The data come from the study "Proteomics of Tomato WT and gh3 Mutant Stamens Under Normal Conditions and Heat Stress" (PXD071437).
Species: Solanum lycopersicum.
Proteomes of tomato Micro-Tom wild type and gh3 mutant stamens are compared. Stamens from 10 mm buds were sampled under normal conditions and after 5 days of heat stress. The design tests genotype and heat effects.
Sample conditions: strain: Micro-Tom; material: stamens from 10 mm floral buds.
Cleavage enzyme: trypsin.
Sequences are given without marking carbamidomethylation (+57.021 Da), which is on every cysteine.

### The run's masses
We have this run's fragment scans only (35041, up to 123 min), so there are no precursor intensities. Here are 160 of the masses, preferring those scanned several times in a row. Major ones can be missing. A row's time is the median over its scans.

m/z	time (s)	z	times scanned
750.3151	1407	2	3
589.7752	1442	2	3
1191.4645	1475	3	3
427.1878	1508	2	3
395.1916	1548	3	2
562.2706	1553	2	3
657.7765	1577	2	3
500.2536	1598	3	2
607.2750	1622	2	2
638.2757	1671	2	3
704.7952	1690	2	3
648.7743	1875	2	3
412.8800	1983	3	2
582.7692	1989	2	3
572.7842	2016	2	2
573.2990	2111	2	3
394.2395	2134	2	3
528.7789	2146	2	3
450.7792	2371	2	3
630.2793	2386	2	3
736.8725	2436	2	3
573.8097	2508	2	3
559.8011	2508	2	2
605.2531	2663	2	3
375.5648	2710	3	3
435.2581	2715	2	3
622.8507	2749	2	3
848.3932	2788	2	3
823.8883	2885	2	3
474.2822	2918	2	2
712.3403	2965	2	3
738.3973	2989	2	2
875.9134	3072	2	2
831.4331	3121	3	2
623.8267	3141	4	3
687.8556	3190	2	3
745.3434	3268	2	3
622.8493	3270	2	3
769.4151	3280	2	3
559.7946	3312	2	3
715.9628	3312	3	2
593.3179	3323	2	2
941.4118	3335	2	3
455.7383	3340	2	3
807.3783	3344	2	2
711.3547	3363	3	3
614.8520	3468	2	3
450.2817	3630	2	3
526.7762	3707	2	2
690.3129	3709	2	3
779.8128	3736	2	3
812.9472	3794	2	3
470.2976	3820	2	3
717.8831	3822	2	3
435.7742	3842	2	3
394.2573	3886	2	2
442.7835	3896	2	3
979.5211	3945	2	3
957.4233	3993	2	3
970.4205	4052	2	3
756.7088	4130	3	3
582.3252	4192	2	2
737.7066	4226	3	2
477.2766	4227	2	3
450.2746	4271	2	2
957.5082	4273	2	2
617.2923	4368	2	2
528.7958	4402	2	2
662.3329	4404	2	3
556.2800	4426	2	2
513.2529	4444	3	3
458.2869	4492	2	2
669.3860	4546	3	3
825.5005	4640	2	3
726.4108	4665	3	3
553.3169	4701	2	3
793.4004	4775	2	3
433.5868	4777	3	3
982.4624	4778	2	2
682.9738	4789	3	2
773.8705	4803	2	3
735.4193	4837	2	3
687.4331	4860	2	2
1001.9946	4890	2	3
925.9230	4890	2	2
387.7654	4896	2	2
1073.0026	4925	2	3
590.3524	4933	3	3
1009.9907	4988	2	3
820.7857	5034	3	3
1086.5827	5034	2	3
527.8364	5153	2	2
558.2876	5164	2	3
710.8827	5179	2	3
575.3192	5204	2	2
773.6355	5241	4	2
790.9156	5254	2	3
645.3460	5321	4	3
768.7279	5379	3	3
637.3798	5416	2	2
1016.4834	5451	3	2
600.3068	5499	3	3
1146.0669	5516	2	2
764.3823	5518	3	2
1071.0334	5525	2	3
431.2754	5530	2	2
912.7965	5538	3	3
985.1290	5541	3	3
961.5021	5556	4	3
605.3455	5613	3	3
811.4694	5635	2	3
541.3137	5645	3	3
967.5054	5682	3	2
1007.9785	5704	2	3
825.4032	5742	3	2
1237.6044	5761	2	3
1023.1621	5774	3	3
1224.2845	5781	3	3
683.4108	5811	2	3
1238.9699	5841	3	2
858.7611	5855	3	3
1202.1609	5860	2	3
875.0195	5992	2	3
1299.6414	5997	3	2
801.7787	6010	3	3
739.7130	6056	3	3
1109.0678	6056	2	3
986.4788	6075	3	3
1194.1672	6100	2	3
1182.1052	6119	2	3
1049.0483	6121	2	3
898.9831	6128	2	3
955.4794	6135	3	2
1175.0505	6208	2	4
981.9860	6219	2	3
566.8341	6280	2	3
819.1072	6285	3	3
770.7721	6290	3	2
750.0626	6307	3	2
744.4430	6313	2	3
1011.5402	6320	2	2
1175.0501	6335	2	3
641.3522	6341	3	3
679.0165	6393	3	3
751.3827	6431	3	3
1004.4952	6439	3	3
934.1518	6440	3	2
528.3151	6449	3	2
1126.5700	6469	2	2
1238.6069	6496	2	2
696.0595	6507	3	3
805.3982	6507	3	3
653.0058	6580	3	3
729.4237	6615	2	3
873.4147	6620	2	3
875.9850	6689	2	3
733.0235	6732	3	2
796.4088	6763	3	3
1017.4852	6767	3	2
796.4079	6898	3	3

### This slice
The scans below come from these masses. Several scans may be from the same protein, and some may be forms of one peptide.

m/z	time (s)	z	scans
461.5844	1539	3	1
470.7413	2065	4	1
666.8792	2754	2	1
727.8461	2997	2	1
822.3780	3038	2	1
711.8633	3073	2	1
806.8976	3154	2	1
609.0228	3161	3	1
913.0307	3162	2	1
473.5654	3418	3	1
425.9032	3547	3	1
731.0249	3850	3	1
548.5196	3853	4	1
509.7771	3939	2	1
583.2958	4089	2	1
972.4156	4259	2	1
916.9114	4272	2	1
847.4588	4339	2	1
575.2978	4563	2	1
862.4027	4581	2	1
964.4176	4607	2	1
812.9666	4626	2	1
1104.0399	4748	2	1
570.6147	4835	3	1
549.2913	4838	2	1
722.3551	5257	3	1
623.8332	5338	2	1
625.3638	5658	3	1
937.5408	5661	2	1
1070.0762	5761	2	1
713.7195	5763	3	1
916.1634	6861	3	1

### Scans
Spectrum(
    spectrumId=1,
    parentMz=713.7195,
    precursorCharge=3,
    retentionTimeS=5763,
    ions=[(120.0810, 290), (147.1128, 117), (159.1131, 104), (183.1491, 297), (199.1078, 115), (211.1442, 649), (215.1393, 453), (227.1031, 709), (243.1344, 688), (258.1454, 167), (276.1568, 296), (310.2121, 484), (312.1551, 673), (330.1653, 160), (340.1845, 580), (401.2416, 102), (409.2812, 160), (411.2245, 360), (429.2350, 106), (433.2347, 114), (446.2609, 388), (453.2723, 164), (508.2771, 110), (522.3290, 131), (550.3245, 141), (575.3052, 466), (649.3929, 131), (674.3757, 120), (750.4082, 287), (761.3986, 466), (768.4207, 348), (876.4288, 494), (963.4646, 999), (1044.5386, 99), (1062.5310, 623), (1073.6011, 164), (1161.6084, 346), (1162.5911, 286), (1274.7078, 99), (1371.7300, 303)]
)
Proposed peptides:
#1 IESVPELPLVVSDSVEGIEK, 99%
Protein: Large ribosomal subunit protein uL4 C-terminal domain-containing protein (A0A3Q7IMU3)
Peak annotations:
mz,ion
147.1128,y1
183.1491,int(LP-CO)
199.1078,int(PE-CO)
211.1442,int(LP)
215.1393,a2
227.1031,int(PE)
243.1344,b2
258.1454,y2-H2O
276.1568,y2
310.2121,int(PLV)
312.1551,b3-H2O
330.1653,b3
340.1845,int(PEL)
401.2416,a4
409.2812,int(PLVV)
411.2245,b4-H2O
429.2350,b4
446.2609,y4
453.2723,int(ELPL)
508.2771,b5-H2O
550.3245,int(PELPL)
575.3052,y5
649.3929,int(PELPLV)
674.3757,y6
750.4082,b7-H2O
761.3986,y7
768.4207,b7
876.4288,y8
963.4646,y9
1044.5386,y10-H2O
1062.5310,y10
1161.6084,y11
1274.7078,y12
1371.7300,y13

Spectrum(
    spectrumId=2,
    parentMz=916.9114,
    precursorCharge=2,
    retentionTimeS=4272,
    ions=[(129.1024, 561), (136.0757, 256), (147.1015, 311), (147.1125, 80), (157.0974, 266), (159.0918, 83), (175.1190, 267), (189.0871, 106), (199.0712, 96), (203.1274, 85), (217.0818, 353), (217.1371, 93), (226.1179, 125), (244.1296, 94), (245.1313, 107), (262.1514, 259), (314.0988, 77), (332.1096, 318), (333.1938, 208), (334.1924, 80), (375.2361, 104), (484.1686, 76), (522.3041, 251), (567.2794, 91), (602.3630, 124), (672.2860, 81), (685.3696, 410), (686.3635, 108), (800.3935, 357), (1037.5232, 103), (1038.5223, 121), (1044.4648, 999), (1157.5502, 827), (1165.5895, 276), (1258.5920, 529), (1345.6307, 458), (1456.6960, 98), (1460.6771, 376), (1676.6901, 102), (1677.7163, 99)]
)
Proposed peptides:
#1 GVSEDSTLEDDYFLSR, 99%
Protein: Aspergillus nuclease S1 (LOC101256181, A0A3Q7H6Z2)
Peak annotations:
mz,ion
129.1024,a2
136.0757,Y immonium
157.0974,b2
175.1190,y1
189.0871,int(ST)
199.0712,int(SE-H2O)
217.0818,int(SE)
226.1179,b3-H2O
244.1296,b3
262.1514,y2
314.0988,int(SED-H2O)
332.1096,int(SED)
375.2361,y3
522.3041,y4
685.3696,y5
800.3935,y6
1044.4648,y8
1157.5502,y9
1258.5920,y10
1345.6307,y11

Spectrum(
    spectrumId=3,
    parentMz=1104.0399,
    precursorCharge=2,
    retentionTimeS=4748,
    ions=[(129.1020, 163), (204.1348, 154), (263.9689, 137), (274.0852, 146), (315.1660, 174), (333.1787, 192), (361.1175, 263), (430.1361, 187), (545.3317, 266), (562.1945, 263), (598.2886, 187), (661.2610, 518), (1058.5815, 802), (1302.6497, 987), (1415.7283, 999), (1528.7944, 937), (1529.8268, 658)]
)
Proposed peptides: not identified

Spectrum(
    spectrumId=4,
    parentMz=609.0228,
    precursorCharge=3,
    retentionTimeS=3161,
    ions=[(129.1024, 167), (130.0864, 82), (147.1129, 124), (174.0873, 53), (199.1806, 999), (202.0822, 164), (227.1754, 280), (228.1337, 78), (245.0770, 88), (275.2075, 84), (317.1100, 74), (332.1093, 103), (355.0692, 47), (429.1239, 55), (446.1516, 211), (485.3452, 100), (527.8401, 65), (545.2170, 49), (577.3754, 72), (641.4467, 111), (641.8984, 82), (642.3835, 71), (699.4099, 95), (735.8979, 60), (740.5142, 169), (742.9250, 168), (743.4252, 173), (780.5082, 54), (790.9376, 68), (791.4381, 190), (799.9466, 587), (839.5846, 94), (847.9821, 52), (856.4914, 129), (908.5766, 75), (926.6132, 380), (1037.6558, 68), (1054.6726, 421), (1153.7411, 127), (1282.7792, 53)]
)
Proposed peptides:
#1 IINSDEVQSVVRPIKK, 99%
Protein: Large ribosomal subunit protein uL4 C-terminal domain-containing protein (A0A3Q7IMU3)
Peak annotations:
mz,ion
129.1024,y1-H2O
130.0864,y1-NH3
147.1129,y1
174.0873,int(NS-CO)
199.1806,a2
202.0822,int(NS)
227.1754,b2
228.1337,int(IN)
245.0770,int(DE)
275.2075,y2
317.1100,int(NSD)
332.1093,int(SDE)
446.1516,int(NSDE)
485.3452,y4
527.8401,y9^2
577.3754,y10^2
641.4467,y5
641.8984,y11^2
699.4099,y12^2
740.5142,y6
742.9250,y13^2
743.4252,y13^2 isotope
790.9376,y14-H2O^2
791.4381,y14-NH3^2
799.9466,y14^2
839.5846,y7
847.9821,y15-NH3^2
856.4914,y15^2
926.6132,y8
1037.6558,y9-NH3
1054.6726,y9
1153.7411,y10
1282.7792,y11

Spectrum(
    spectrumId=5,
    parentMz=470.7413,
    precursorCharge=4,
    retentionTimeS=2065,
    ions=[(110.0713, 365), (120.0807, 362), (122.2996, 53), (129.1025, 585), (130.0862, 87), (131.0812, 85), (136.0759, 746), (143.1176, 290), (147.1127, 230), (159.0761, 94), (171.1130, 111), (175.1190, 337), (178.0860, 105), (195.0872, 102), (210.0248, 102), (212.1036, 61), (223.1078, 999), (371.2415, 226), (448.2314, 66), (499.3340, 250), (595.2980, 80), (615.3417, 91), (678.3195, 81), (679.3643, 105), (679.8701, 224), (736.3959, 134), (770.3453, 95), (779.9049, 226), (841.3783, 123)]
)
Proposed peptides:
#1 SYASNQNRPTFDKPVR, 90%
Protein: ubiquitinyl hydrolase 1 (LOC101255649, A0A3Q7IP09)
Peak annotations:
mz,ion
120.0807,F immonium
131.0812,int(AS-CO)
136.0759,Y immonium
159.0761,int(AS)
175.1190,y1
223.1078,a2
371.2415,y3
499.3340,y4
615.3417,y10^2
679.3643,y11^2
736.3959,y12^2
779.9049,y13^2

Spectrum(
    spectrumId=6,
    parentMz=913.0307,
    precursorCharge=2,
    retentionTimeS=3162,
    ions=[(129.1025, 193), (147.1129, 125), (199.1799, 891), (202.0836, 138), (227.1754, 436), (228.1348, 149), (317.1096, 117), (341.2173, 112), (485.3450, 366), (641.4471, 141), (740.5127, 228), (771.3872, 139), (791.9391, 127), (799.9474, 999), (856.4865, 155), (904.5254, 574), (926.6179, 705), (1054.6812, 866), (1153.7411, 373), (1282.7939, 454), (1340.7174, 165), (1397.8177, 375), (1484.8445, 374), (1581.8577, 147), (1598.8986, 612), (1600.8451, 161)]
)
Same neutral mass as scan 4, in a different charge state and at about the same time. Shared peaks include scan 4's y5, y6, y8, y9, y10, y11, y14^2 and y15^2.
Proposed peptides:
#1 IINSDEVQSVVRPIKK, 99%
Protein: Large ribosomal subunit protein uL4 C-terminal domain-containing protein (A0A3Q7IMU3)
Peak annotations:
mz,ion
129.1025,y1-H2O
147.1129,y1
199.1799,a2
202.0836,int(NS)
227.1754,b2
228.1348,int(IN)
317.1096,int(NSD)
341.2173,b3
485.3450,y4
641.4471,y5
740.5127,y6
771.3872,b7
799.9474,y14^2
856.4865,y15^2
904.5254,prec-NH3^2
926.6179,y8
1054.6812,y9
1153.7411,y10
1282.7939,y11
1340.7174,b12
1397.8177,y12
1484.8445,y13
1581.8577,y14-NH3
1598.8986,y14

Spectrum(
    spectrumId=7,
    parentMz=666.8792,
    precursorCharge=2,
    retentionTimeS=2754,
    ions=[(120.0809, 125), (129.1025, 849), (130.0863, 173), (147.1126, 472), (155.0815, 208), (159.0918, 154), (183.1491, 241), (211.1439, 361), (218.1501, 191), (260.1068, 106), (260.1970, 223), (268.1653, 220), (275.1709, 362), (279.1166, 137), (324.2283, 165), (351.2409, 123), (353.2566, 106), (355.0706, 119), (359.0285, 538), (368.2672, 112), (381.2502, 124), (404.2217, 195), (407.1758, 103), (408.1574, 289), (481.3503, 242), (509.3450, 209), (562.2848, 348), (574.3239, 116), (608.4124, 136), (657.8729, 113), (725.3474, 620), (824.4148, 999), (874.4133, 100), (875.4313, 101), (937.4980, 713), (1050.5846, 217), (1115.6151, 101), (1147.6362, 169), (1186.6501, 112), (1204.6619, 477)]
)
Proposed peptides:
#1 KGPLIVYGTEGAK, 99%
Protein: Large ribosomal subunit protein uL4 C-terminal domain-containing protein (A0A3Q7IMU3)
Peak annotations:
mz,ion
129.1025,y1-H2O
130.0863,y1-NH3
147.1126,y1
155.0815,int(GP)
183.1491,int(PL-CO)
211.1439,int(PL)
218.1501,y2
268.1653,int(GPL)
275.1709,y3
324.2283,int(PLI)
381.2502,int(GPLI)
481.3503,a5
509.3450,b5
562.2848,y6
574.3239,y11^2
608.4124,b6
657.8729,prec-H2O^2
725.3474,y7
824.4148,y8
937.4980,y9
1050.5846,y10
1115.6151,b11
1147.6362,y11
1186.6501,b12
1204.6619,y12

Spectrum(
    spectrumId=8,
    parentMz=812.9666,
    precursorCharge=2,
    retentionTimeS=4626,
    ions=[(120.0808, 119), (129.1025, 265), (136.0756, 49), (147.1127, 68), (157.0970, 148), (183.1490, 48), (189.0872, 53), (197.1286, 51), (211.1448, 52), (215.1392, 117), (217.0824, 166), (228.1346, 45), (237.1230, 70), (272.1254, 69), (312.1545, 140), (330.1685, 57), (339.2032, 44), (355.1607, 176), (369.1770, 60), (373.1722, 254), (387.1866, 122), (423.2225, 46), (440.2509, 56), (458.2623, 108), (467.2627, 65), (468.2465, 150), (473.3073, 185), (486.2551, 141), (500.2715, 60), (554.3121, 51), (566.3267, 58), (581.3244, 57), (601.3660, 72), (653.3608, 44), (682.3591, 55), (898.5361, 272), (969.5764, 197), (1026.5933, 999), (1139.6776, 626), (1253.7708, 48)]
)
Proposed peptides:
#1 GVDTLLGASPIQGAVVK, 99%
Protein: Pistil-specific extensin-like protein (LOC101253856, A0A3Q7FQN2)
Peak annotations:
mz,ion
129.1025,a2
147.1127,y1
157.0970,b2
183.1490,int(PI-CO)
189.0872,int(DT-CO)
197.1286,int(TL-H2O)
211.1448,int(PI)
215.1392,int(TL)
217.0824,int(DT)
228.1346,int(GAV)
272.1254,b3
312.1545,int(DTL-H2O)
330.1685,int(DTL)
339.2032,int(PIQ)
355.1607,b4-H2O
373.1722,b4
458.2623,a5
467.2627,int(PIQGA)
468.2465,b5-H2O
473.3073,y5
486.2551,b5
566.3267,int(PIQGAV)
581.3244,b6-H2O
601.3660,y6
898.5361,y9
969.5764,y10
1026.5933,y11
1139.6776,y12

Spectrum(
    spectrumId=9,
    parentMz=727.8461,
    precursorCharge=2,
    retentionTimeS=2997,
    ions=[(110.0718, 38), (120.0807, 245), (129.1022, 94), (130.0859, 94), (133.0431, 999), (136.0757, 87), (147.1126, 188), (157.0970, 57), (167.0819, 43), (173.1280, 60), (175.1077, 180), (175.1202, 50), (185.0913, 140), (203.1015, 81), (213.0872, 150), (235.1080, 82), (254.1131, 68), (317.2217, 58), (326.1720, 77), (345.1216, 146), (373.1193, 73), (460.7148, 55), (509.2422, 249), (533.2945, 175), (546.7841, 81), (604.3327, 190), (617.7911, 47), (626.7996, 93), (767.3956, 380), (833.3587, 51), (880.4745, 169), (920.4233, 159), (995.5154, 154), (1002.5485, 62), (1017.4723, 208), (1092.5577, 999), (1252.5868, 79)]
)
Proposed peptides:
#1 TTCPDIYASEGIK, 99%
Protein: Aspergillus nuclease S1 (LOC101256181, A0A3Q7H6Z2)
Peak annotations:
mz,ion
129.1022,y1-H2O
130.0859,y1-NH3
133.0431,C(cam) immonium
136.0757,Y immonium
147.1126,y1
175.1077,a2
185.0913,b2-H2O
203.1015,b2
213.0872,int(PD)
235.1080,int(YA)
317.2217,y3
326.1720,int(PDI)
345.1216,b3-H2O
373.1193,int(CPD)
533.2945,y5
546.7841,y10^2
604.3327,y6
617.7911,y11-H2O^2
626.7996,y11^2
767.3956,y7
833.3587,b7-H2O
880.4745,y8
995.5154,y9
1092.5577,y10
1252.5868,y11

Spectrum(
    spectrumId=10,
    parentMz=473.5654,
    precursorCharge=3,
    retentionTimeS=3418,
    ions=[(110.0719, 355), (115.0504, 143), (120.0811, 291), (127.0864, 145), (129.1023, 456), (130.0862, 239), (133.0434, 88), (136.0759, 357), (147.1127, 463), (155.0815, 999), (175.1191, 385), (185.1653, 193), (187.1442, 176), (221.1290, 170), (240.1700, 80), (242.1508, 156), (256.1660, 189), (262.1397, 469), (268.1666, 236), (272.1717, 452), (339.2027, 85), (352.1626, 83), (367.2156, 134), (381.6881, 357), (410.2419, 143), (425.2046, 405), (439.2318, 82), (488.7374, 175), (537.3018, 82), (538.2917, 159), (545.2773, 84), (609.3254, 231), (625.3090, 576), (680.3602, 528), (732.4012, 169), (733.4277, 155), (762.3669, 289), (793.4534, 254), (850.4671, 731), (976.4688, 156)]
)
Proposed peptides:
#1 GGNTIDVHWYTR, 99%
Protein: Aspergillus nuclease S1 (LOC101256181, A0A3Q7H6Z2)
Peak annotations:
mz,ion
110.0719,H immonium
115.0504,b2
136.0759,Y immonium
175.1191,y1
352.1626,int(DVH)
381.6881,y5^2
439.2318,y3
488.7374,y7^2
545.2773,y8^2
625.3090,y4
762.3669,y5
976.4688,y7

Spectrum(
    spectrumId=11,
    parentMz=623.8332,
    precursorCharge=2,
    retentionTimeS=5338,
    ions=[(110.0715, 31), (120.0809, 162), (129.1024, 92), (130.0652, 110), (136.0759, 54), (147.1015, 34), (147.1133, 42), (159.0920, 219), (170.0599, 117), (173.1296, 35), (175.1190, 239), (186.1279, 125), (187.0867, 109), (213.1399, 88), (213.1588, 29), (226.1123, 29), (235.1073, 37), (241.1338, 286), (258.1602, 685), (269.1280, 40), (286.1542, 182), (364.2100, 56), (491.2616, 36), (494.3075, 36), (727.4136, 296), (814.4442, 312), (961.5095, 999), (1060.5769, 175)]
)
Proposed peptides:
#1 WVFSPLNLDR, 99%
Protein: Nuclear cap-binding protein subunit 1 (LOC101249122, A0A3Q7J5A0)
Peak annotations:
mz,ion
120.0809,F immonium
159.0920,W immonium
175.1190,y1
235.1073,int(FS)
258.1602,a2
286.1542,b2
364.2100,y6^2
727.4136,y6
814.4442,y7
961.5095,y8
1060.5769,y9

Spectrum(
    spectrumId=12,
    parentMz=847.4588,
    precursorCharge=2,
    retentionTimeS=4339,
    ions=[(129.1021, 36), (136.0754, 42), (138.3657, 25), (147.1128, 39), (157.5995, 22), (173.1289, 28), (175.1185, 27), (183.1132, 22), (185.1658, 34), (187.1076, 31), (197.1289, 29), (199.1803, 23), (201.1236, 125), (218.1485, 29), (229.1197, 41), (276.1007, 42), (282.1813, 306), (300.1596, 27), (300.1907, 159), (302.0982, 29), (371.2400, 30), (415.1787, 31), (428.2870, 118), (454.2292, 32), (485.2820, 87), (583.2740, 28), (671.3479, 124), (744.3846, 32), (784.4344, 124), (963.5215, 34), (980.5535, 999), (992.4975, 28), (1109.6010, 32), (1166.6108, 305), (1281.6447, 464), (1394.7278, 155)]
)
Proposed peptides:
#1 LSVIDGEPVLGENPVR, 99%
Protein: Nuclear cap-binding protein subunit 1 (LOC101249122, A0A3Q7J5A0)
Peak annotations:
mz,ion
173.1289,a2
175.1185,y1
183.1132,b2-H2O
187.1076,int(SV)
197.1289,int(PV)
201.1236,b2
229.1197,int(ID)
282.1813,b3-H2O
300.1907,b3
302.0982,int(DGE)
371.2400,y3
485.2820,y4
671.3479,y6
784.4344,y7
963.5215,y9-NH3
980.5535,y9
1109.6010,y10
1166.6108,y11
1281.6447,y12
1394.7278,y13

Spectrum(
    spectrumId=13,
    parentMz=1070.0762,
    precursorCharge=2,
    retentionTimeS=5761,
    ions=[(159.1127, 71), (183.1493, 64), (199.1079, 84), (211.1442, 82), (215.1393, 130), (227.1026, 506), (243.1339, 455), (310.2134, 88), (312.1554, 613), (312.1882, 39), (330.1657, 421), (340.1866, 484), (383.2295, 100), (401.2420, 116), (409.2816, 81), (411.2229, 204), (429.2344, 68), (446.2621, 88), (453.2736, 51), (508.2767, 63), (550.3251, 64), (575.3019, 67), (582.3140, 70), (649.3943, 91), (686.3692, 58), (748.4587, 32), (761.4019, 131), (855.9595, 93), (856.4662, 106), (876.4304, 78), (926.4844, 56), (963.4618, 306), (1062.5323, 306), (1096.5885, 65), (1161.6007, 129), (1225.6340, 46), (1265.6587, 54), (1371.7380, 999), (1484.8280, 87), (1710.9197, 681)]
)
Same neutral mass as scan 1, at another charge and at about the same time. Recurring here: that scan's y4, y5, y7, y8, y9, y10, y11 and y13.
Proposed peptides:
#1 IESVPELPLVVSDSVEGIEK, 99%
Protein: Large ribosomal subunit protein uL4 C-terminal domain-containing protein (A0A3Q7IMU3)
Peak annotations:
mz,ion
183.1493,int(LP-CO)
199.1079,int(PE-CO)
211.1442,int(LP)
215.1393,a2
227.1026,int(PE)
243.1339,b2
310.2134,int(PLV)
312.1554,b3-H2O
330.1657,b3
340.1866,int(PEL)
401.2420,a4
409.2816,int(PLVV)
411.2229,b4-H2O
429.2344,b4
446.2621,y4
453.2736,int(ELPL)
508.2767,b5-H2O
550.3251,int(PELPL)
575.3019,y5
649.3943,int(PELPLV)
686.3692,y13^2
761.4019,y7
855.9595,y16^2
856.4662,y16^2 isotope
876.4304,y8
963.4618,y9
1062.5323,y10
1161.6007,y11
1371.7380,y13
1484.8280,y14
1710.9197,y16

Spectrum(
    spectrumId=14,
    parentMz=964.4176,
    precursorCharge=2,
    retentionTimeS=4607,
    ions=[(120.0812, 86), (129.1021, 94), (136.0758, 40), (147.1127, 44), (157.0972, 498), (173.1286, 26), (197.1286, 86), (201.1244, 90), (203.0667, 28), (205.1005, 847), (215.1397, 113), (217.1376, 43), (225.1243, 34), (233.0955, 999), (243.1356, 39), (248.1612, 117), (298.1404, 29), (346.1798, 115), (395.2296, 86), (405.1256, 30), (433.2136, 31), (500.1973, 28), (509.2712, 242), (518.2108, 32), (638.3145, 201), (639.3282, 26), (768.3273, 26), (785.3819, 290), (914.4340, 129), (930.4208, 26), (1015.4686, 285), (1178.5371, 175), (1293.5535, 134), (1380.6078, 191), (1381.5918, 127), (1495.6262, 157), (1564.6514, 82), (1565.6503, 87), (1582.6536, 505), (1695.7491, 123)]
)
Proposed peptides:
#1 TMISDSDYTEFENFTK, 99%
Protein: Large ribosomal subunit protein uL4 C-terminal domain-containing protein (A0A3Q7IMU3)
Peak annotations:
mz,ion
120.0812,F immonium
129.1021,y1-H2O
136.0758,Y immonium
147.1127,y1
173.1286,int(IS-CO)
201.1244,int(IS)
203.0667,int(SD)
205.1005,a2
233.0955,b2
248.1612,y2
346.1798,b3
395.2296,y3
405.1256,int(SDSD)
433.2136,b4
509.2712,y4
638.3145,y5
785.3819,y6
914.4340,y7
1015.4686,y8
1178.5371,y9
1293.5535,y10
1380.6078,y11
1495.6262,y12
1564.6514,y13-H2O
1565.6503,y13-H2O isotope
1582.6536,y13
1695.7491,y14

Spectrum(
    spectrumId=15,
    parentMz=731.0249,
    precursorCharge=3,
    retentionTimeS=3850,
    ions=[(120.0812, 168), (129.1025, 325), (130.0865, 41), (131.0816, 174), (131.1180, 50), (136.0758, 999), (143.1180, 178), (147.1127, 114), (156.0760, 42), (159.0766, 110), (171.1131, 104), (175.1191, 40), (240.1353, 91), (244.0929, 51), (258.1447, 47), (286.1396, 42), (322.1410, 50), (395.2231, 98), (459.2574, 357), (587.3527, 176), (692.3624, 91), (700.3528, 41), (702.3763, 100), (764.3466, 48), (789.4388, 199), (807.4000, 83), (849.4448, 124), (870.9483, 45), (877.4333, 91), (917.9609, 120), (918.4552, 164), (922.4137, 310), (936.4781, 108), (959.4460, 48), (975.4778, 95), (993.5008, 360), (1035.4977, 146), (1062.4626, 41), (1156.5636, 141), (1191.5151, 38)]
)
Proposed peptides:
#1 SAYEKLDDIYGSFDKPSQK, 99%
Protein: Large ribosomal subunit protein uL4 C-terminal domain-containing protein (A0A3Q7IMU3)
Peak annotations:
mz,ion
120.0812,F immonium
129.1025,y1-H2O
130.0865,y1-NH3
131.0816,a2
136.0758,Y immonium
147.1127,y1
159.0766,b2
258.1447,y2-NH3
322.1410,b3
459.2574,y4
587.3527,y5
692.3624,b6
702.3763,y6
849.4448,y7
870.9483,y15^2
922.4137,b8
936.4781,y8
975.4778,y9-H2O
993.5008,y9
1035.4977,b9
1156.5636,y10

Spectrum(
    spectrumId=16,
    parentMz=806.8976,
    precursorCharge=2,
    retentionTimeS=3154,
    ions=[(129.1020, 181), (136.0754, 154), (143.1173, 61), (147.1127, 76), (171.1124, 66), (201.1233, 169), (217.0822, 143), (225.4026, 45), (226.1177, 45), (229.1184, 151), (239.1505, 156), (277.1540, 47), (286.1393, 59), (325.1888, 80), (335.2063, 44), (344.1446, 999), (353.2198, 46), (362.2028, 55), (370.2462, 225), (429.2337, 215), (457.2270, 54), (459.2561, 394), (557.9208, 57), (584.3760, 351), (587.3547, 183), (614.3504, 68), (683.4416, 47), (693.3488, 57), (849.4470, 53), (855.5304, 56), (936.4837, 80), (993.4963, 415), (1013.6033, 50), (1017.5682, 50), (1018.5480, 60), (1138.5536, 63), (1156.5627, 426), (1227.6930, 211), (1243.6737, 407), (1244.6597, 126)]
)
Compared with scan 15, the neutral mass is about 578.27 Da lighter. Recurring here: that scan's y1, y4, y5, y7, y8, y9 and y10. Shifted by that mass: scan 15's b8 to 344.1446 (b3 here), b9 to 457.2270 (b4 here).
Proposed peptides:
#1 LDDIYGSFDKPSQK, 99%
Protein: Large ribosomal subunit protein uL4 C-terminal domain-containing protein (A0A3Q7IMU3)
Peak annotations:
mz,ion
129.1020,y1-H2O
136.0754,Y immonium
147.1127,y1
201.1233,a2
229.1184,b2
277.1540,int(IY)
344.1446,b3
362.2028,y3
429.2337,a4
457.2270,b4
459.2561,y4
587.3547,y5
849.4470,y7
936.4837,y8
993.4963,y9
1138.5536,y10-H2O
1156.5627,y10

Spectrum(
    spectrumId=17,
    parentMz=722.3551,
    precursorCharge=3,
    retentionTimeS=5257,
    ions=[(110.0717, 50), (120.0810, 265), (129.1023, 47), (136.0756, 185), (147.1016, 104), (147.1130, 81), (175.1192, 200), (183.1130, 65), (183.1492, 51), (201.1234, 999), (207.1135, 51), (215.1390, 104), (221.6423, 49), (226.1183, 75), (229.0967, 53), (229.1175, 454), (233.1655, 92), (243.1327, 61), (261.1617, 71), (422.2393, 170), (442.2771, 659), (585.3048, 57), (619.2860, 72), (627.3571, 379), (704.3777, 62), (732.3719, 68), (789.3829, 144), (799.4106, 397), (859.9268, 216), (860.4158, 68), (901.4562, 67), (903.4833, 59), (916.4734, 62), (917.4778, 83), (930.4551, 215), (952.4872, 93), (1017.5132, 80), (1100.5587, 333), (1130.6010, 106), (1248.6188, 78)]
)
Proposed peptides: unassigned

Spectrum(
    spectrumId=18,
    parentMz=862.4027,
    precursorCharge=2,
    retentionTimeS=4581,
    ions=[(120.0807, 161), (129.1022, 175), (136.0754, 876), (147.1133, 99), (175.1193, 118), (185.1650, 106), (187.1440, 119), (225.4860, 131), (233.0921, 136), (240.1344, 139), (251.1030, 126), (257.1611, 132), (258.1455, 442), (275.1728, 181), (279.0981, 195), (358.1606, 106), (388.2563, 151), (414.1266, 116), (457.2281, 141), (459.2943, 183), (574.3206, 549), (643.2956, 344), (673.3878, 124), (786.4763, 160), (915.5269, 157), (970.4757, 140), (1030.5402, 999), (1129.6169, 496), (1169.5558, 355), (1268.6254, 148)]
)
Proposed peptides:
#1 YDDSNVDELVDAIQK, 99%
Protein: Aspergillus nuclease S1 (LOC101256181, A0A3Q7H6Z2)
Peak annotations:
mz,ion
129.1022,y1-H2O
136.0754,Y immonium
147.1133,y1
251.1030,a2
257.1611,y2-H2O
258.1455,y2-NH3
275.1728,y2
279.0981,b2
358.1606,int(DEL)
388.2563,y3
457.2281,int(VDEL)
459.2943,y4
574.3206,y5
673.3878,y6
786.4763,y7
915.5269,y8
1030.5402,y9
1129.6169,y10

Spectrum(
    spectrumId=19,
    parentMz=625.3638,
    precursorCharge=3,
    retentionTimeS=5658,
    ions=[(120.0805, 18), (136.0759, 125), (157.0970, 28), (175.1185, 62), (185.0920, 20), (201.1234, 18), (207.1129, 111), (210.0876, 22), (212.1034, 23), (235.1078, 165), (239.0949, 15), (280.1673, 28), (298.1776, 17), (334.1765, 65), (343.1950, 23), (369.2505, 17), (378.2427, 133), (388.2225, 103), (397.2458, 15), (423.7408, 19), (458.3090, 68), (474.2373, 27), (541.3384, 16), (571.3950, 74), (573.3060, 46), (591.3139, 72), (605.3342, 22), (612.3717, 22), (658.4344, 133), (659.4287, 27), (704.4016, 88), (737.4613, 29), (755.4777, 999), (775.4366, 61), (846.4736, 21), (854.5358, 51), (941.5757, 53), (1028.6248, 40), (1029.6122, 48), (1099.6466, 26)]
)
Proposed peptides:
#1 YAVVSAIAASSVPSLVLAR, 99%
Protein: Large ribosomal subunit protein uL4 C-terminal domain-containing protein (A0A3Q7IMU3)
Peak annotations:
mz,ion
136.0759,Y immonium
157.0970,int(PS-CO)
175.1185,y1
185.0920,int(PS)
201.1234,int(SL)
207.1129,a2
235.1078,b2
280.1673,int(PSL-H2O)
298.1776,int(PSL)
334.1765,b3
343.1950,int(SAIA)
378.2427,y7^2
397.2458,int(VPSL)
458.3090,y4
571.3950,y5
573.3060,b6-H2O
591.3139,b6
704.4016,b7
737.4613,y7-H2O
755.4777,y7
775.4366,b8
846.4736,b9
941.5757,y9
1099.6466,y11

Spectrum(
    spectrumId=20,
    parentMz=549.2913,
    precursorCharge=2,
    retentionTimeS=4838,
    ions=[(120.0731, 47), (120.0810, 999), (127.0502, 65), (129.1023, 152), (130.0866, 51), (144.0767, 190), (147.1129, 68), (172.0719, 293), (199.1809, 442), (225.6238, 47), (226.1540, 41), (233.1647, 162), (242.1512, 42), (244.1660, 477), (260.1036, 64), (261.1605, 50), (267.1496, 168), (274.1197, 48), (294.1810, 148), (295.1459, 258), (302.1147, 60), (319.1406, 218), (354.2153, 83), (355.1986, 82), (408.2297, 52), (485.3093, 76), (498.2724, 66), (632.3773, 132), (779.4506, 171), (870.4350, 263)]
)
Proposed peptides:
#1 NGFFFIQPK, 99%
Protein: Pistil-specific extensin-like protein (LOC101253856, A0A3Q7FQN2)
Peak annotations:
mz,ion
120.0810,F immonium
129.1023,y1-H2O
130.0866,y1-NH3
144.0767,a2
147.1129,y1
172.0719,b2
226.1540,y2-H2O
233.1647,int(FI-CO)
242.1512,int(IQ)
244.1660,y2
261.1605,int(FI)
267.1496,int(FF-CO)
295.1459,int(FF)
302.1147,b3-NH3
319.1406,b3
354.2153,y3-H2O
355.1986,y3-NH3
408.2297,int(FFI)
485.3093,y4
632.3773,y5
779.4506,y6

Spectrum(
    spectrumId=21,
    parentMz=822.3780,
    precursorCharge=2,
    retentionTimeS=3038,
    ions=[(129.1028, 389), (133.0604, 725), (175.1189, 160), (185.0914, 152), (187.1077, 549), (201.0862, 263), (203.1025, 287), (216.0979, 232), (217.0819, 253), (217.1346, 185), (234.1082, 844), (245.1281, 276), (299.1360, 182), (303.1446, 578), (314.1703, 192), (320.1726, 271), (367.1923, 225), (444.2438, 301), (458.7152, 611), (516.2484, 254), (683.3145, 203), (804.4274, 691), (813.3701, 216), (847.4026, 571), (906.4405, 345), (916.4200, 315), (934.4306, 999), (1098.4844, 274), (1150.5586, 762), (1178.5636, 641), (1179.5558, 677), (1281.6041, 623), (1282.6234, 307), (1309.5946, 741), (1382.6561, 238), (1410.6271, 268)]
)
Proposed peptides: no peptide assigned

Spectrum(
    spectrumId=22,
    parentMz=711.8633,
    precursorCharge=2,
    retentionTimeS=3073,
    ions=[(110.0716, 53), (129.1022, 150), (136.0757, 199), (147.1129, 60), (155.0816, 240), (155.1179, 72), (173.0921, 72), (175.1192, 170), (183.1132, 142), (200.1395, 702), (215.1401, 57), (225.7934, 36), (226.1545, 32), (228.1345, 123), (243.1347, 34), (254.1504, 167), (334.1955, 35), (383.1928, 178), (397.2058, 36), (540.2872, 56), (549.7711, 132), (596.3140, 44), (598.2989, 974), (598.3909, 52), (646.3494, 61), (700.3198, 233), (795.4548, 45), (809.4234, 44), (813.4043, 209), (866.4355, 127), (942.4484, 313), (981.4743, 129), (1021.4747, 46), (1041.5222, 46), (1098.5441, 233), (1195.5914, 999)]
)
Proposed peptides:
#1 NIPGVEICHVER, 99%
Protein: Large ribosomal subunit protein uL4 C-terminal domain-containing protein (A0A3Q7IMU3)
Peak annotations:
mz,ion
110.0716,H immonium
155.0816,int(PG)
175.1192,y1
200.1395,a2
215.1401,int(EI-CO)
228.1345,b2
243.1347,int(EI)
254.1504,int(PGV)
383.1928,int(PGVE)
540.2872,y4
549.7711,y9^2
598.2989,y10^2
700.3198,y5
813.4043,y6
942.4484,y7
1041.5222,y8
1098.5441,y9
1195.5914,y10

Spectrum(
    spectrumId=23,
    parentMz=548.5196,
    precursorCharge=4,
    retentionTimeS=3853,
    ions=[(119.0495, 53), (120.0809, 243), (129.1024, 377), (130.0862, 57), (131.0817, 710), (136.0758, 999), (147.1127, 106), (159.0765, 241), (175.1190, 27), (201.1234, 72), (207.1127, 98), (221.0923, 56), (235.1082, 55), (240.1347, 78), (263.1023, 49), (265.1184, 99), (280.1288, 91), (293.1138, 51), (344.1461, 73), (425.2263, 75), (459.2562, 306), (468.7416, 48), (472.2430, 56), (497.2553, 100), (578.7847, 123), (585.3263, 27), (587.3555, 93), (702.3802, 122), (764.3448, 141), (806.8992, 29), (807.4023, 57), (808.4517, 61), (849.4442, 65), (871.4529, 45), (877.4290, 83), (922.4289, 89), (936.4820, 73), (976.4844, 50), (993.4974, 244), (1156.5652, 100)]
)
Same neutral mass as scan 15, at another charge and at about the same time. The peaks in common include that scan's y1, y4, y5, y6, y7, y8, y9 and y10.
Proposed peptides:
#1 SAYEKLDDIYGSFDKPSQK, 99%
Protein: Large ribosomal subunit protein uL4 C-terminal domain-containing protein (A0A3Q7IMU3)
Peak annotations:
mz,ion
120.0809,F immonium
129.1024,y1-H2O
130.0862,y1-NH3
131.0817,a2
136.0758,Y immonium
147.1127,y1
159.0765,b2
207.1127,int(AY-CO)
221.0923,int(YG)
235.1082,int(AY)
263.1023,int(FD)
265.1184,int(YE-CO)
293.1138,int(YE)
344.1461,int(LDD)
425.2263,y7^2
459.2562,y4
468.7416,y8^2
472.2430,int(KLDD)
497.2553,y9^2
578.7847,y10^2
587.3555,y5
702.3802,y6
806.8992,y14^2
807.4023,b7
849.4442,y7
922.4289,b8
936.4820,y8
976.4844,y9-NH3
993.4974,y9
1156.5652,y10

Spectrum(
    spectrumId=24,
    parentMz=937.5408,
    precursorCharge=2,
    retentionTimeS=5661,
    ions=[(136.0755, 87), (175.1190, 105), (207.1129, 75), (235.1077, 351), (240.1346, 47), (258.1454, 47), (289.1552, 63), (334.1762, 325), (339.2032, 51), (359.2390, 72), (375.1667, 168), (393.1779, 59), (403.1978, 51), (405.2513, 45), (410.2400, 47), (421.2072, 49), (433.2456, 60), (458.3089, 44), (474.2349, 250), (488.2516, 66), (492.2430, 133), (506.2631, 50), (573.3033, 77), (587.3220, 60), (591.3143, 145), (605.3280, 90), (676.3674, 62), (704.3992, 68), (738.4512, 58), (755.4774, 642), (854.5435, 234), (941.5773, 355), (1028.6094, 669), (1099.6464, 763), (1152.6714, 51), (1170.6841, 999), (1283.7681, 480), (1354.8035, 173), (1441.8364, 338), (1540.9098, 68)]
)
Same neutral mass as scan 19, at another charge and at about the same time. Shared peaks include scan 19's b3, b6, b7, y1, y4, y7, y9 and y11.
Proposed peptides:
#1 YAVVSAIAASSVPSLVLAR, 99%
Protein: Large ribosomal subunit protein uL4 C-terminal domain-containing protein (A0A3Q7IMU3)
Peak annotations:
mz,ion
136.0755,Y immonium
175.1190,y1
207.1129,a2
235.1077,b2
240.1346,int(VSA-H2O)
258.1454,int(VSA)
334.1762,b3
359.2390,y3
405.2513,a4
433.2456,b4
458.3089,y4
573.3033,b6-H2O
591.3143,b6
704.3992,b7
738.4512,y7-NH3
755.4774,y7
854.5435,y8
941.5773,y9
1028.6094,y10
1099.6464,y11
1152.6714,y12-H2O
1170.6841,y12
1283.7681,y13
1354.8035,y14
1441.8364,y15
1540.9098,y16

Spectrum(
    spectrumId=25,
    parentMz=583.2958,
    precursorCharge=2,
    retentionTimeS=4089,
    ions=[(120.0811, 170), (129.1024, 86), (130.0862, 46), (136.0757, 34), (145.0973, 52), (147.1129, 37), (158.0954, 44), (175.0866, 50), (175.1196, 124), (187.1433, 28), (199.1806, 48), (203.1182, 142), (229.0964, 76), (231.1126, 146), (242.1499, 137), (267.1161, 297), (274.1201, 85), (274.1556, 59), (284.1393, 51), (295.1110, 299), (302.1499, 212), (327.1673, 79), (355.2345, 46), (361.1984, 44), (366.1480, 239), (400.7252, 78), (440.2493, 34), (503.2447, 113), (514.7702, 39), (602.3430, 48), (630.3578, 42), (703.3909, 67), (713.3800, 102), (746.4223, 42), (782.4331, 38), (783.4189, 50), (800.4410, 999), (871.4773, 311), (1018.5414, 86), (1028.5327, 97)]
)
Proposed peptides:
#1 M[Oxidation]FAPTQIWR, 99%
Protein: Large ribosomal subunit protein uL4 C-terminal domain-containing protein (A0A3Q7IMU3)
Peak annotations:
mz,ion
120.0811,F immonium
158.0954,y1-NH3
175.1196,y1
231.1126,b2-CH4SO
242.1499,int(QI)
267.1161,a2
295.1110,b2
302.1499,b3-CH4SO
327.1673,int(PTQ)
361.1984,y2
366.1480,b3
400.7252,y6^2
440.2493,int(PTQI)
602.3430,y4
703.3909,y5
782.4331,y6-H2O
783.4189,y6-NH3
800.4410,y6
871.4773,y7
1018.5414,y8

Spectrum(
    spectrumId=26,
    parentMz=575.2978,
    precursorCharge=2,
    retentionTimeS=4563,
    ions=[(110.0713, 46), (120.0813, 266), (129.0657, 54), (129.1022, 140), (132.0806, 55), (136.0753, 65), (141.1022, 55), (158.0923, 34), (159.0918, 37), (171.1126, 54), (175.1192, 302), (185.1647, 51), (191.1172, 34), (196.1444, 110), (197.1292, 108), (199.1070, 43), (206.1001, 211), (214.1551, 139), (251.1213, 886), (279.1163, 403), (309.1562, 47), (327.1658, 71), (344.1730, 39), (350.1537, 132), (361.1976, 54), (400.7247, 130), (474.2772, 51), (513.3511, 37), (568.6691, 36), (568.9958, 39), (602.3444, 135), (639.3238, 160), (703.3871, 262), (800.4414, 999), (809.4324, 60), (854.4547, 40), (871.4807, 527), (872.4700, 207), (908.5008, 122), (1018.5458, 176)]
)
Against scan 25, this peptide measures about 16.00 Da lighter. Shared peaks include that scan's y1, y2, y4, y5, y6, y6^2, y7 and y8. Moved by the same mass: that scan's b2 to 279.1163, b3 to 350.1537.
Proposed peptides:
#1 MFAPTQIWR, 99%
Protein: Large ribosomal subunit protein uL4 C-terminal domain-containing protein (A0A3Q7IMU3)
Peak annotations:
mz,ion
120.0813,F immonium
158.0923,y1-NH3
159.0918,W immonium
171.1126,int(PT-CO)
175.1192,y1
199.1070,int(PT)
251.1213,a2
279.1163,b2
309.1562,int(PTQ-H2O)
327.1658,int(PTQ)
344.1730,y2-NH3
350.1537,b3
361.1976,y2
400.7247,y6^2
474.2772,y3
602.3444,y4
703.3871,y5
800.4414,y6
854.4547,y7-NH3
871.4807,y7
1018.5458,y8

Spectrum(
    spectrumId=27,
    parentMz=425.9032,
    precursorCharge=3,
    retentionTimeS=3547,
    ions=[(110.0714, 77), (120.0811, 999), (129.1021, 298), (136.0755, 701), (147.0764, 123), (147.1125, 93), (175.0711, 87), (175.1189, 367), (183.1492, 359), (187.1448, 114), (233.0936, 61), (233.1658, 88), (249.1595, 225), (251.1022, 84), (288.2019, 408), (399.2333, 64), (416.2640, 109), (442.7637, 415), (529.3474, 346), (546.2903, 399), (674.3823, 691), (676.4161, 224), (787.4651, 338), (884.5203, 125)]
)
Proposed peptides:
#1 LYDPLKEEIR, 99%
Protein: ubiquitinyl hydrolase 1 (LOC101255649, A0A3Q7IP09)
Peak annotations:
mz,ion
136.0755,Y immonium
175.1189,y1
249.1595,a2
288.2019,y2
399.2333,y3-H2O
442.7637,y7^2
546.2903,y4
674.3823,y5
787.4651,y6
884.5203,y7

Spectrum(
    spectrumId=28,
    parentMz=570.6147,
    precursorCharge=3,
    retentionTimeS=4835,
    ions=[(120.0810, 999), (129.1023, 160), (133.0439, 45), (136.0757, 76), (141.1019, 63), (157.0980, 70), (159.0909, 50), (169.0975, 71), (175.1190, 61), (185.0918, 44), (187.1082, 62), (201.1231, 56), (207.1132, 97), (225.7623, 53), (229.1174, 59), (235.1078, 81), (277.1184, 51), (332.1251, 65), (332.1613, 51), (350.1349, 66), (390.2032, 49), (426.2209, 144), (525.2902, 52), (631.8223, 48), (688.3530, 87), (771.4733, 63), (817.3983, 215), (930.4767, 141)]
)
Proposed peptides:
#1 FSDVPSFLEYVHNR, 99%
Protein: ubiquitinyl hydrolase 1 (LOC101255649, A0A3Q7IP09)
Peak annotations:
mz,ion
120.0810,F immonium
136.0757,Y immonium
157.0980,int(PS-CO)
175.1190,y1
185.0918,int(PS)
207.1132,a2
235.1078,b2
332.1251,b3-H2O
332.1613,int(PSF)
350.1349,b3
390.2032,int(FLE)
426.2209,y3
525.2902,y4
688.3530,y5
817.3983,y6
930.4767,y7

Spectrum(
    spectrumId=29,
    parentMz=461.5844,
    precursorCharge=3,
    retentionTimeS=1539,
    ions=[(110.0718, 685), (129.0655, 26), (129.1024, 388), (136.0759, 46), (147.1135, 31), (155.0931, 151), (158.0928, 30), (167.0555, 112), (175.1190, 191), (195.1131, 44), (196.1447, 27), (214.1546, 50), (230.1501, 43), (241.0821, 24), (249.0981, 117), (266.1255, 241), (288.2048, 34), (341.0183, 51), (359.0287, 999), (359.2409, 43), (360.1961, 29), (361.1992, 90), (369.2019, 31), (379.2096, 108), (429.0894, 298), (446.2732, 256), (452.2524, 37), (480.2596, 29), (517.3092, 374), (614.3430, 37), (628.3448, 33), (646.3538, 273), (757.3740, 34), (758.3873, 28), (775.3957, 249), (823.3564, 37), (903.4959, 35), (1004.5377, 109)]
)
Proposed peptides:
#1 HQITKEEASAIR, 99%
Protein: Large ribosomal subunit protein uL4 C-terminal domain-containing protein (A0A3Q7IMU3)
Peak annotations:
mz,ion
110.0718,H immonium
158.0928,y1-NH3
175.1190,y1
230.1501,int(TK)
249.0981,b2-NH3
266.1255,b2
288.2048,y2
359.2409,y3
360.1961,b6-H2O^2
361.1992,b3-H2O
369.2019,b6^2
379.2096,b3
446.2732,y4
452.2524,y8^2
480.2596,b4
517.3092,y5
614.3430,y11-H2O^2
628.3448,y6-H2O
646.3538,y6
775.3957,y7
903.4959,y8
1004.5377,y9

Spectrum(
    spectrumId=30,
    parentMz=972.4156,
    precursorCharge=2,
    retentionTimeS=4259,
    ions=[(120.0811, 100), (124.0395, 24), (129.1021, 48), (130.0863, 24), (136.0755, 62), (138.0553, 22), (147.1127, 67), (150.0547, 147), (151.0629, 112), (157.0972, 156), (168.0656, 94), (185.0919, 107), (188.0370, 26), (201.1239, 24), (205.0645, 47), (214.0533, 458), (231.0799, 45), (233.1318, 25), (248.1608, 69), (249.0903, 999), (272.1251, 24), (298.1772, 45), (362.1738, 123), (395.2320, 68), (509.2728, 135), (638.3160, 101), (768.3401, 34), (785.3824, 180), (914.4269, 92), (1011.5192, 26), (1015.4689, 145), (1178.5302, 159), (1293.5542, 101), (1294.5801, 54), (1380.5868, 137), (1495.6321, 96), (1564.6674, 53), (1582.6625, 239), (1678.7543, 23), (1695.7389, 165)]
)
Compared with scan 14, this peptide measures about 16.00 Da heavier. The peaks in common include scan 14's y7, y8, y9, y10, y11, y12, y13 and y14. Shifted by that mass: that scan's b2 to 249.0903, b3 to 362.1738.
Proposed peptides:
#1 TM[Oxidation]ISDSDYTEFENFTK, 99%
Protein: Large ribosomal subunit protein uL4 C-terminal domain-containing protein (A0A3Q7IMU3)
Peak annotations:
mz,ion
120.0811,F immonium
129.1021,y1-H2O
130.0863,y1-NH3
136.0755,Y immonium
147.1127,y1
185.0919,b2-CH4SO
201.1239,int(IS)
231.0799,b2-H2O
248.1608,y2
249.0903,b2
298.1772,b3-CH4SO
362.1738,b3
395.2320,y3
509.2728,y4
638.3160,y5
785.3824,y6
914.4269,y7
1015.4689,y8
1178.5302,y9
1293.5542,y10
1380.5868,y11
1495.6321,y12
1582.6625,y13
1695.7389,y14

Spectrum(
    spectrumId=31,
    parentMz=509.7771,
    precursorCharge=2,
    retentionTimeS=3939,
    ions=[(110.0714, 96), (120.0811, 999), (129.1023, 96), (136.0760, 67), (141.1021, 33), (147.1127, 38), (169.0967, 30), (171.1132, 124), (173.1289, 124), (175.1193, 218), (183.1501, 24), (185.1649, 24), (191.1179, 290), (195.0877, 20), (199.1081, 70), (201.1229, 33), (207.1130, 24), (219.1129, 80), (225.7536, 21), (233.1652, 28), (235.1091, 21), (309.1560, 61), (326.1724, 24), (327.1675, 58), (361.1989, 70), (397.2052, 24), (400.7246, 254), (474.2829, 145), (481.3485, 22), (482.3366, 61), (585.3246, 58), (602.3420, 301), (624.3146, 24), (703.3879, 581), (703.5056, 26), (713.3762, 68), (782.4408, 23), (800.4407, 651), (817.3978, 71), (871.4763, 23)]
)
Against scan 26, the neutral mass is about 131.04 Da lighter. Recurring here: that scan's y1, y2, y3, y4, y5, y6, y6^2 and y7. Shifted by that mass: scan 26's b3 to 219.1129 (b2 here).
Proposed peptides:
#1 FAPTQIWR, 99%
Protein: Large ribosomal subunit protein uL4 C-terminal domain-containing protein (A0A3Q7IMU3)
Peak annotations:
mz,ion
120.0811,F immonium
141.1021,int(AP-CO)
169.0967,int(AP)
171.1132,int(PT-CO)
175.1193,y1
191.1179,a2
199.1081,int(PT)
219.1129,b2
309.1560,int(PTQ-H2O)
327.1675,int(PTQ)
361.1989,y2
400.7246,y6^2
474.2829,y3
602.3420,y4
703.3879,y5
800.4407,y6
871.4763,y7

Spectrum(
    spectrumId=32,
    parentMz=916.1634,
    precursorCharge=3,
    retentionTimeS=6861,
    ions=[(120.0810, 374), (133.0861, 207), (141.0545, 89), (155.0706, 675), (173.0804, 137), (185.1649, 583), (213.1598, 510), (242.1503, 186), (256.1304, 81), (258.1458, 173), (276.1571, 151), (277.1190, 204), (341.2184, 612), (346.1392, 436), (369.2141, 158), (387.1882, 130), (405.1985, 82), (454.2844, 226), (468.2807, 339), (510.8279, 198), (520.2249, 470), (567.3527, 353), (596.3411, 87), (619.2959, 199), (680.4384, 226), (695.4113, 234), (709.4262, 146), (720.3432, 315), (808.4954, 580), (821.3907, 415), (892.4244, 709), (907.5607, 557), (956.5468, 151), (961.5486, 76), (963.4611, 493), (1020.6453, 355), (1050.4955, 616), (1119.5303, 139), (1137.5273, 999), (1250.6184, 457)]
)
Proposed peptides:
#1 VIQPSALVVIFESLLSSAATTVDEEK, 99%
Protein: Nuclear cap-binding protein subunit 1 (LOC101249122, A0A3Q7J5A0)
Peak annotations:
mz,ion
120.0810,F immonium
185.1649,a2
213.1598,b2
242.1503,int(IQ)
256.1304,int(PSA)
258.1458,y2-H2O
276.1571,y2
277.1190,int(FE)
341.2184,b3
369.2141,int(PSAL)
387.1882,y3-H2O
405.1985,y3
468.2807,int(PSALV)
520.2249,y4
567.3527,int(PSALVV)
596.3411,b6
619.2959,y5
709.4262,b7
720.3432,y6
808.4954,b8
821.3907,y7
892.4244,y8
907.5607,b9
963.4611,y9
1020.6453,b10
1050.4955,y10
1137.5273,y11
1250.6184,y12

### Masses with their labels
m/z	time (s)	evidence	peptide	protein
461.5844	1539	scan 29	HQITKEEASAIR	Large ribosomal subunit protein uL4 C-terminal domain-containing protein (A0A3Q7IMU3)
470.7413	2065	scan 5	SYASNQNRPTFDKPVR	ubiquitinyl hydrolase 1 (A0A3Q7IP09)
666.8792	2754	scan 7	KGPLIVYGTEGAK	Large ribosomal subunit protein uL4 C-terminal domain-containing protein (A0A3Q7IMU3)
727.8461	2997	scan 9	TTCPDIYASEGIK	Aspergillus nuclease S1 (A0A3Q7H6Z2)
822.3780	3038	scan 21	unassigned	-
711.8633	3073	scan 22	NIPGVEICHVER	Large ribosomal subunit protein uL4 C-terminal domain-containing protein (A0A3Q7IMU3)
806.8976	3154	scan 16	LDDIYGSFDKPSQK	Large ribosomal subunit protein uL4 C-terminal domain-containing protein (A0A3Q7IMU3)
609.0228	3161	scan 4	IINSDEVQSVVRPIKK	Large ribosomal subunit protein uL4 C-terminal domain-containing protein (A0A3Q7IMU3)
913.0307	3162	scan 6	IINSDEVQSVVRPIKK	Large ribosomal subunit protein uL4 C-terminal domain-containing protein (A0A3Q7IMU3)
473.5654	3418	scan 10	GGNTIDVHWYTR	Aspergillus nuclease S1 (A0A3Q7H6Z2)
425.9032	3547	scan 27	LYDPLKEEIR	ubiquitinyl hydrolase 1 (A0A3Q7IP09)
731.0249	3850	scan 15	SAYEKLDDIYGSFDKPSQK	Large ribosomal subunit protein uL4 C-terminal domain-containing protein (A0A3Q7IMU3)
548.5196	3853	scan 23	SAYEKLDDIYGSFDKPSQK	Large ribosomal subunit protein uL4 C-terminal domain-containing protein (A0A3Q7IMU3)
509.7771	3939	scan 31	FAPTQIWR	Large ribosomal subunit protein uL4 C-terminal domain-containing protein (A0A3Q7IMU3)
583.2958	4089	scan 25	M[Oxidation]FAPTQIWR	Large ribosomal subunit protein uL4 C-terminal domain-containing protein (A0A3Q7IMU3)
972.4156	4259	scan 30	TM[Oxidation]ISDSDYTEFENFTK	Large ribosomal subunit protein uL4 C-terminal domain-containing protein (A0A3Q7IMU3)
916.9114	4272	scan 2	GVSEDSTLEDDYFLSR	Aspergillus nuclease S1 (A0A3Q7H6Z2)
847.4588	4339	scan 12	LSVIDGEPVLGENPVR	Nuclear cap-binding protein subunit 1 (A0A3Q7J5A0)
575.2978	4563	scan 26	MFAPTQIWR	Large ribosomal subunit protein uL4 C-terminal domain-containing protein (A0A3Q7IMU3)
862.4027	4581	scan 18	YDDSNVDELVDAIQK	Aspergillus nuclease S1 (A0A3Q7H6Z2)
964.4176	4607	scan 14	TMISDSDYTEFENFTK	Large ribosomal subunit protein uL4 C-terminal domain-containing protein (A0A3Q7IMU3)
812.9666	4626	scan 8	GVDTLLGASPIQGAVVK	Pistil-specific extensin-like protein (A0A3Q7FQN2)
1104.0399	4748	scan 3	unassigned	-
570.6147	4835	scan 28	FSDVPSFLEYVHNR	ubiquitinyl hydrolase 1 (A0A3Q7IP09)
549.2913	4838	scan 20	NGFFFIQPK	Pistil-specific extensin-like protein (A0A3Q7FQN2)
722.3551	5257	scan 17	unassigned	-
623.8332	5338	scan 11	WVFSPLNLDR	Nuclear cap-binding protein subunit 1 (A0A3Q7J5A0)
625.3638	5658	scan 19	YAVVSAIAASSVPSLVLAR	Large ribosomal subunit protein uL4 C-terminal domain-containing protein (A0A3Q7IMU3)
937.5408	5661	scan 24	YAVVSAIAASSVPSLVLAR	Large ribosomal subunit protein uL4 C-terminal domain-containing protein (A0A3Q7IMU3)
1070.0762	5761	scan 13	IESVPELPLVVSDSVEGIEK	Large ribosomal subunit protein uL4 C-terminal domain-containing protein (A0A3Q7IMU3)
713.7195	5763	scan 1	IESVPELPLVVSDSVEGIEK	Large ribosomal subunit protein uL4 C-terminal domain-containing protein (A0A3Q7IMU3)
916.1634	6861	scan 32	VIQPSALVVIFESLLSSAATTVDEEK	Nuclear cap-binding protein subunit 1 (A0A3Q7J5A0)

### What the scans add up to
- Scans 1, 4, 6, 7, 13, 14, 15, 16, 19, 22, 23, 24, 25, 26, 29, 30 and 31: 11 peptides of Large ribosomal subunit protein uL4 C-terminal domain-containing protein (A0A3Q7IMU3). These scans cover residues 135-143, 156-174, 178-197, 239-251, 258-269, 290-308, 327-342, 394-405 and 414-429 of its 435 residues.
- Scans 2, 9, 10 and 18: 4 peptides of Aspergillus nuclease S1 (LOC101256181, A0A3Q7H6Z2). These scans cover residues 163-174, 194-208, 229-241 and 250-265 of its 289 residues.
- Scans 5, 27 and 28: 3 peptides of ubiquitinyl hydrolase 1 (LOC101255649, A0A3Q7IP09). These scans cover residues 697-706, 788-801 and 1099-1114 of its 1117 residues.
- Scans 8 and 20: 2 peptides of Pistil-specific extensin-like protein (LOC101253856, A0A3Q7FQN2). These scans cover residues 141-157 and 176-184 of its 257 residues.
- Scans 11, 12 and 32: 3 peptides of Nuclear cap-binding protein subunit 1 (LOC101249122, A0A3Q7J5A0). These scans cover residues 117-142, 613-622 and 679-694 of its 861 residues.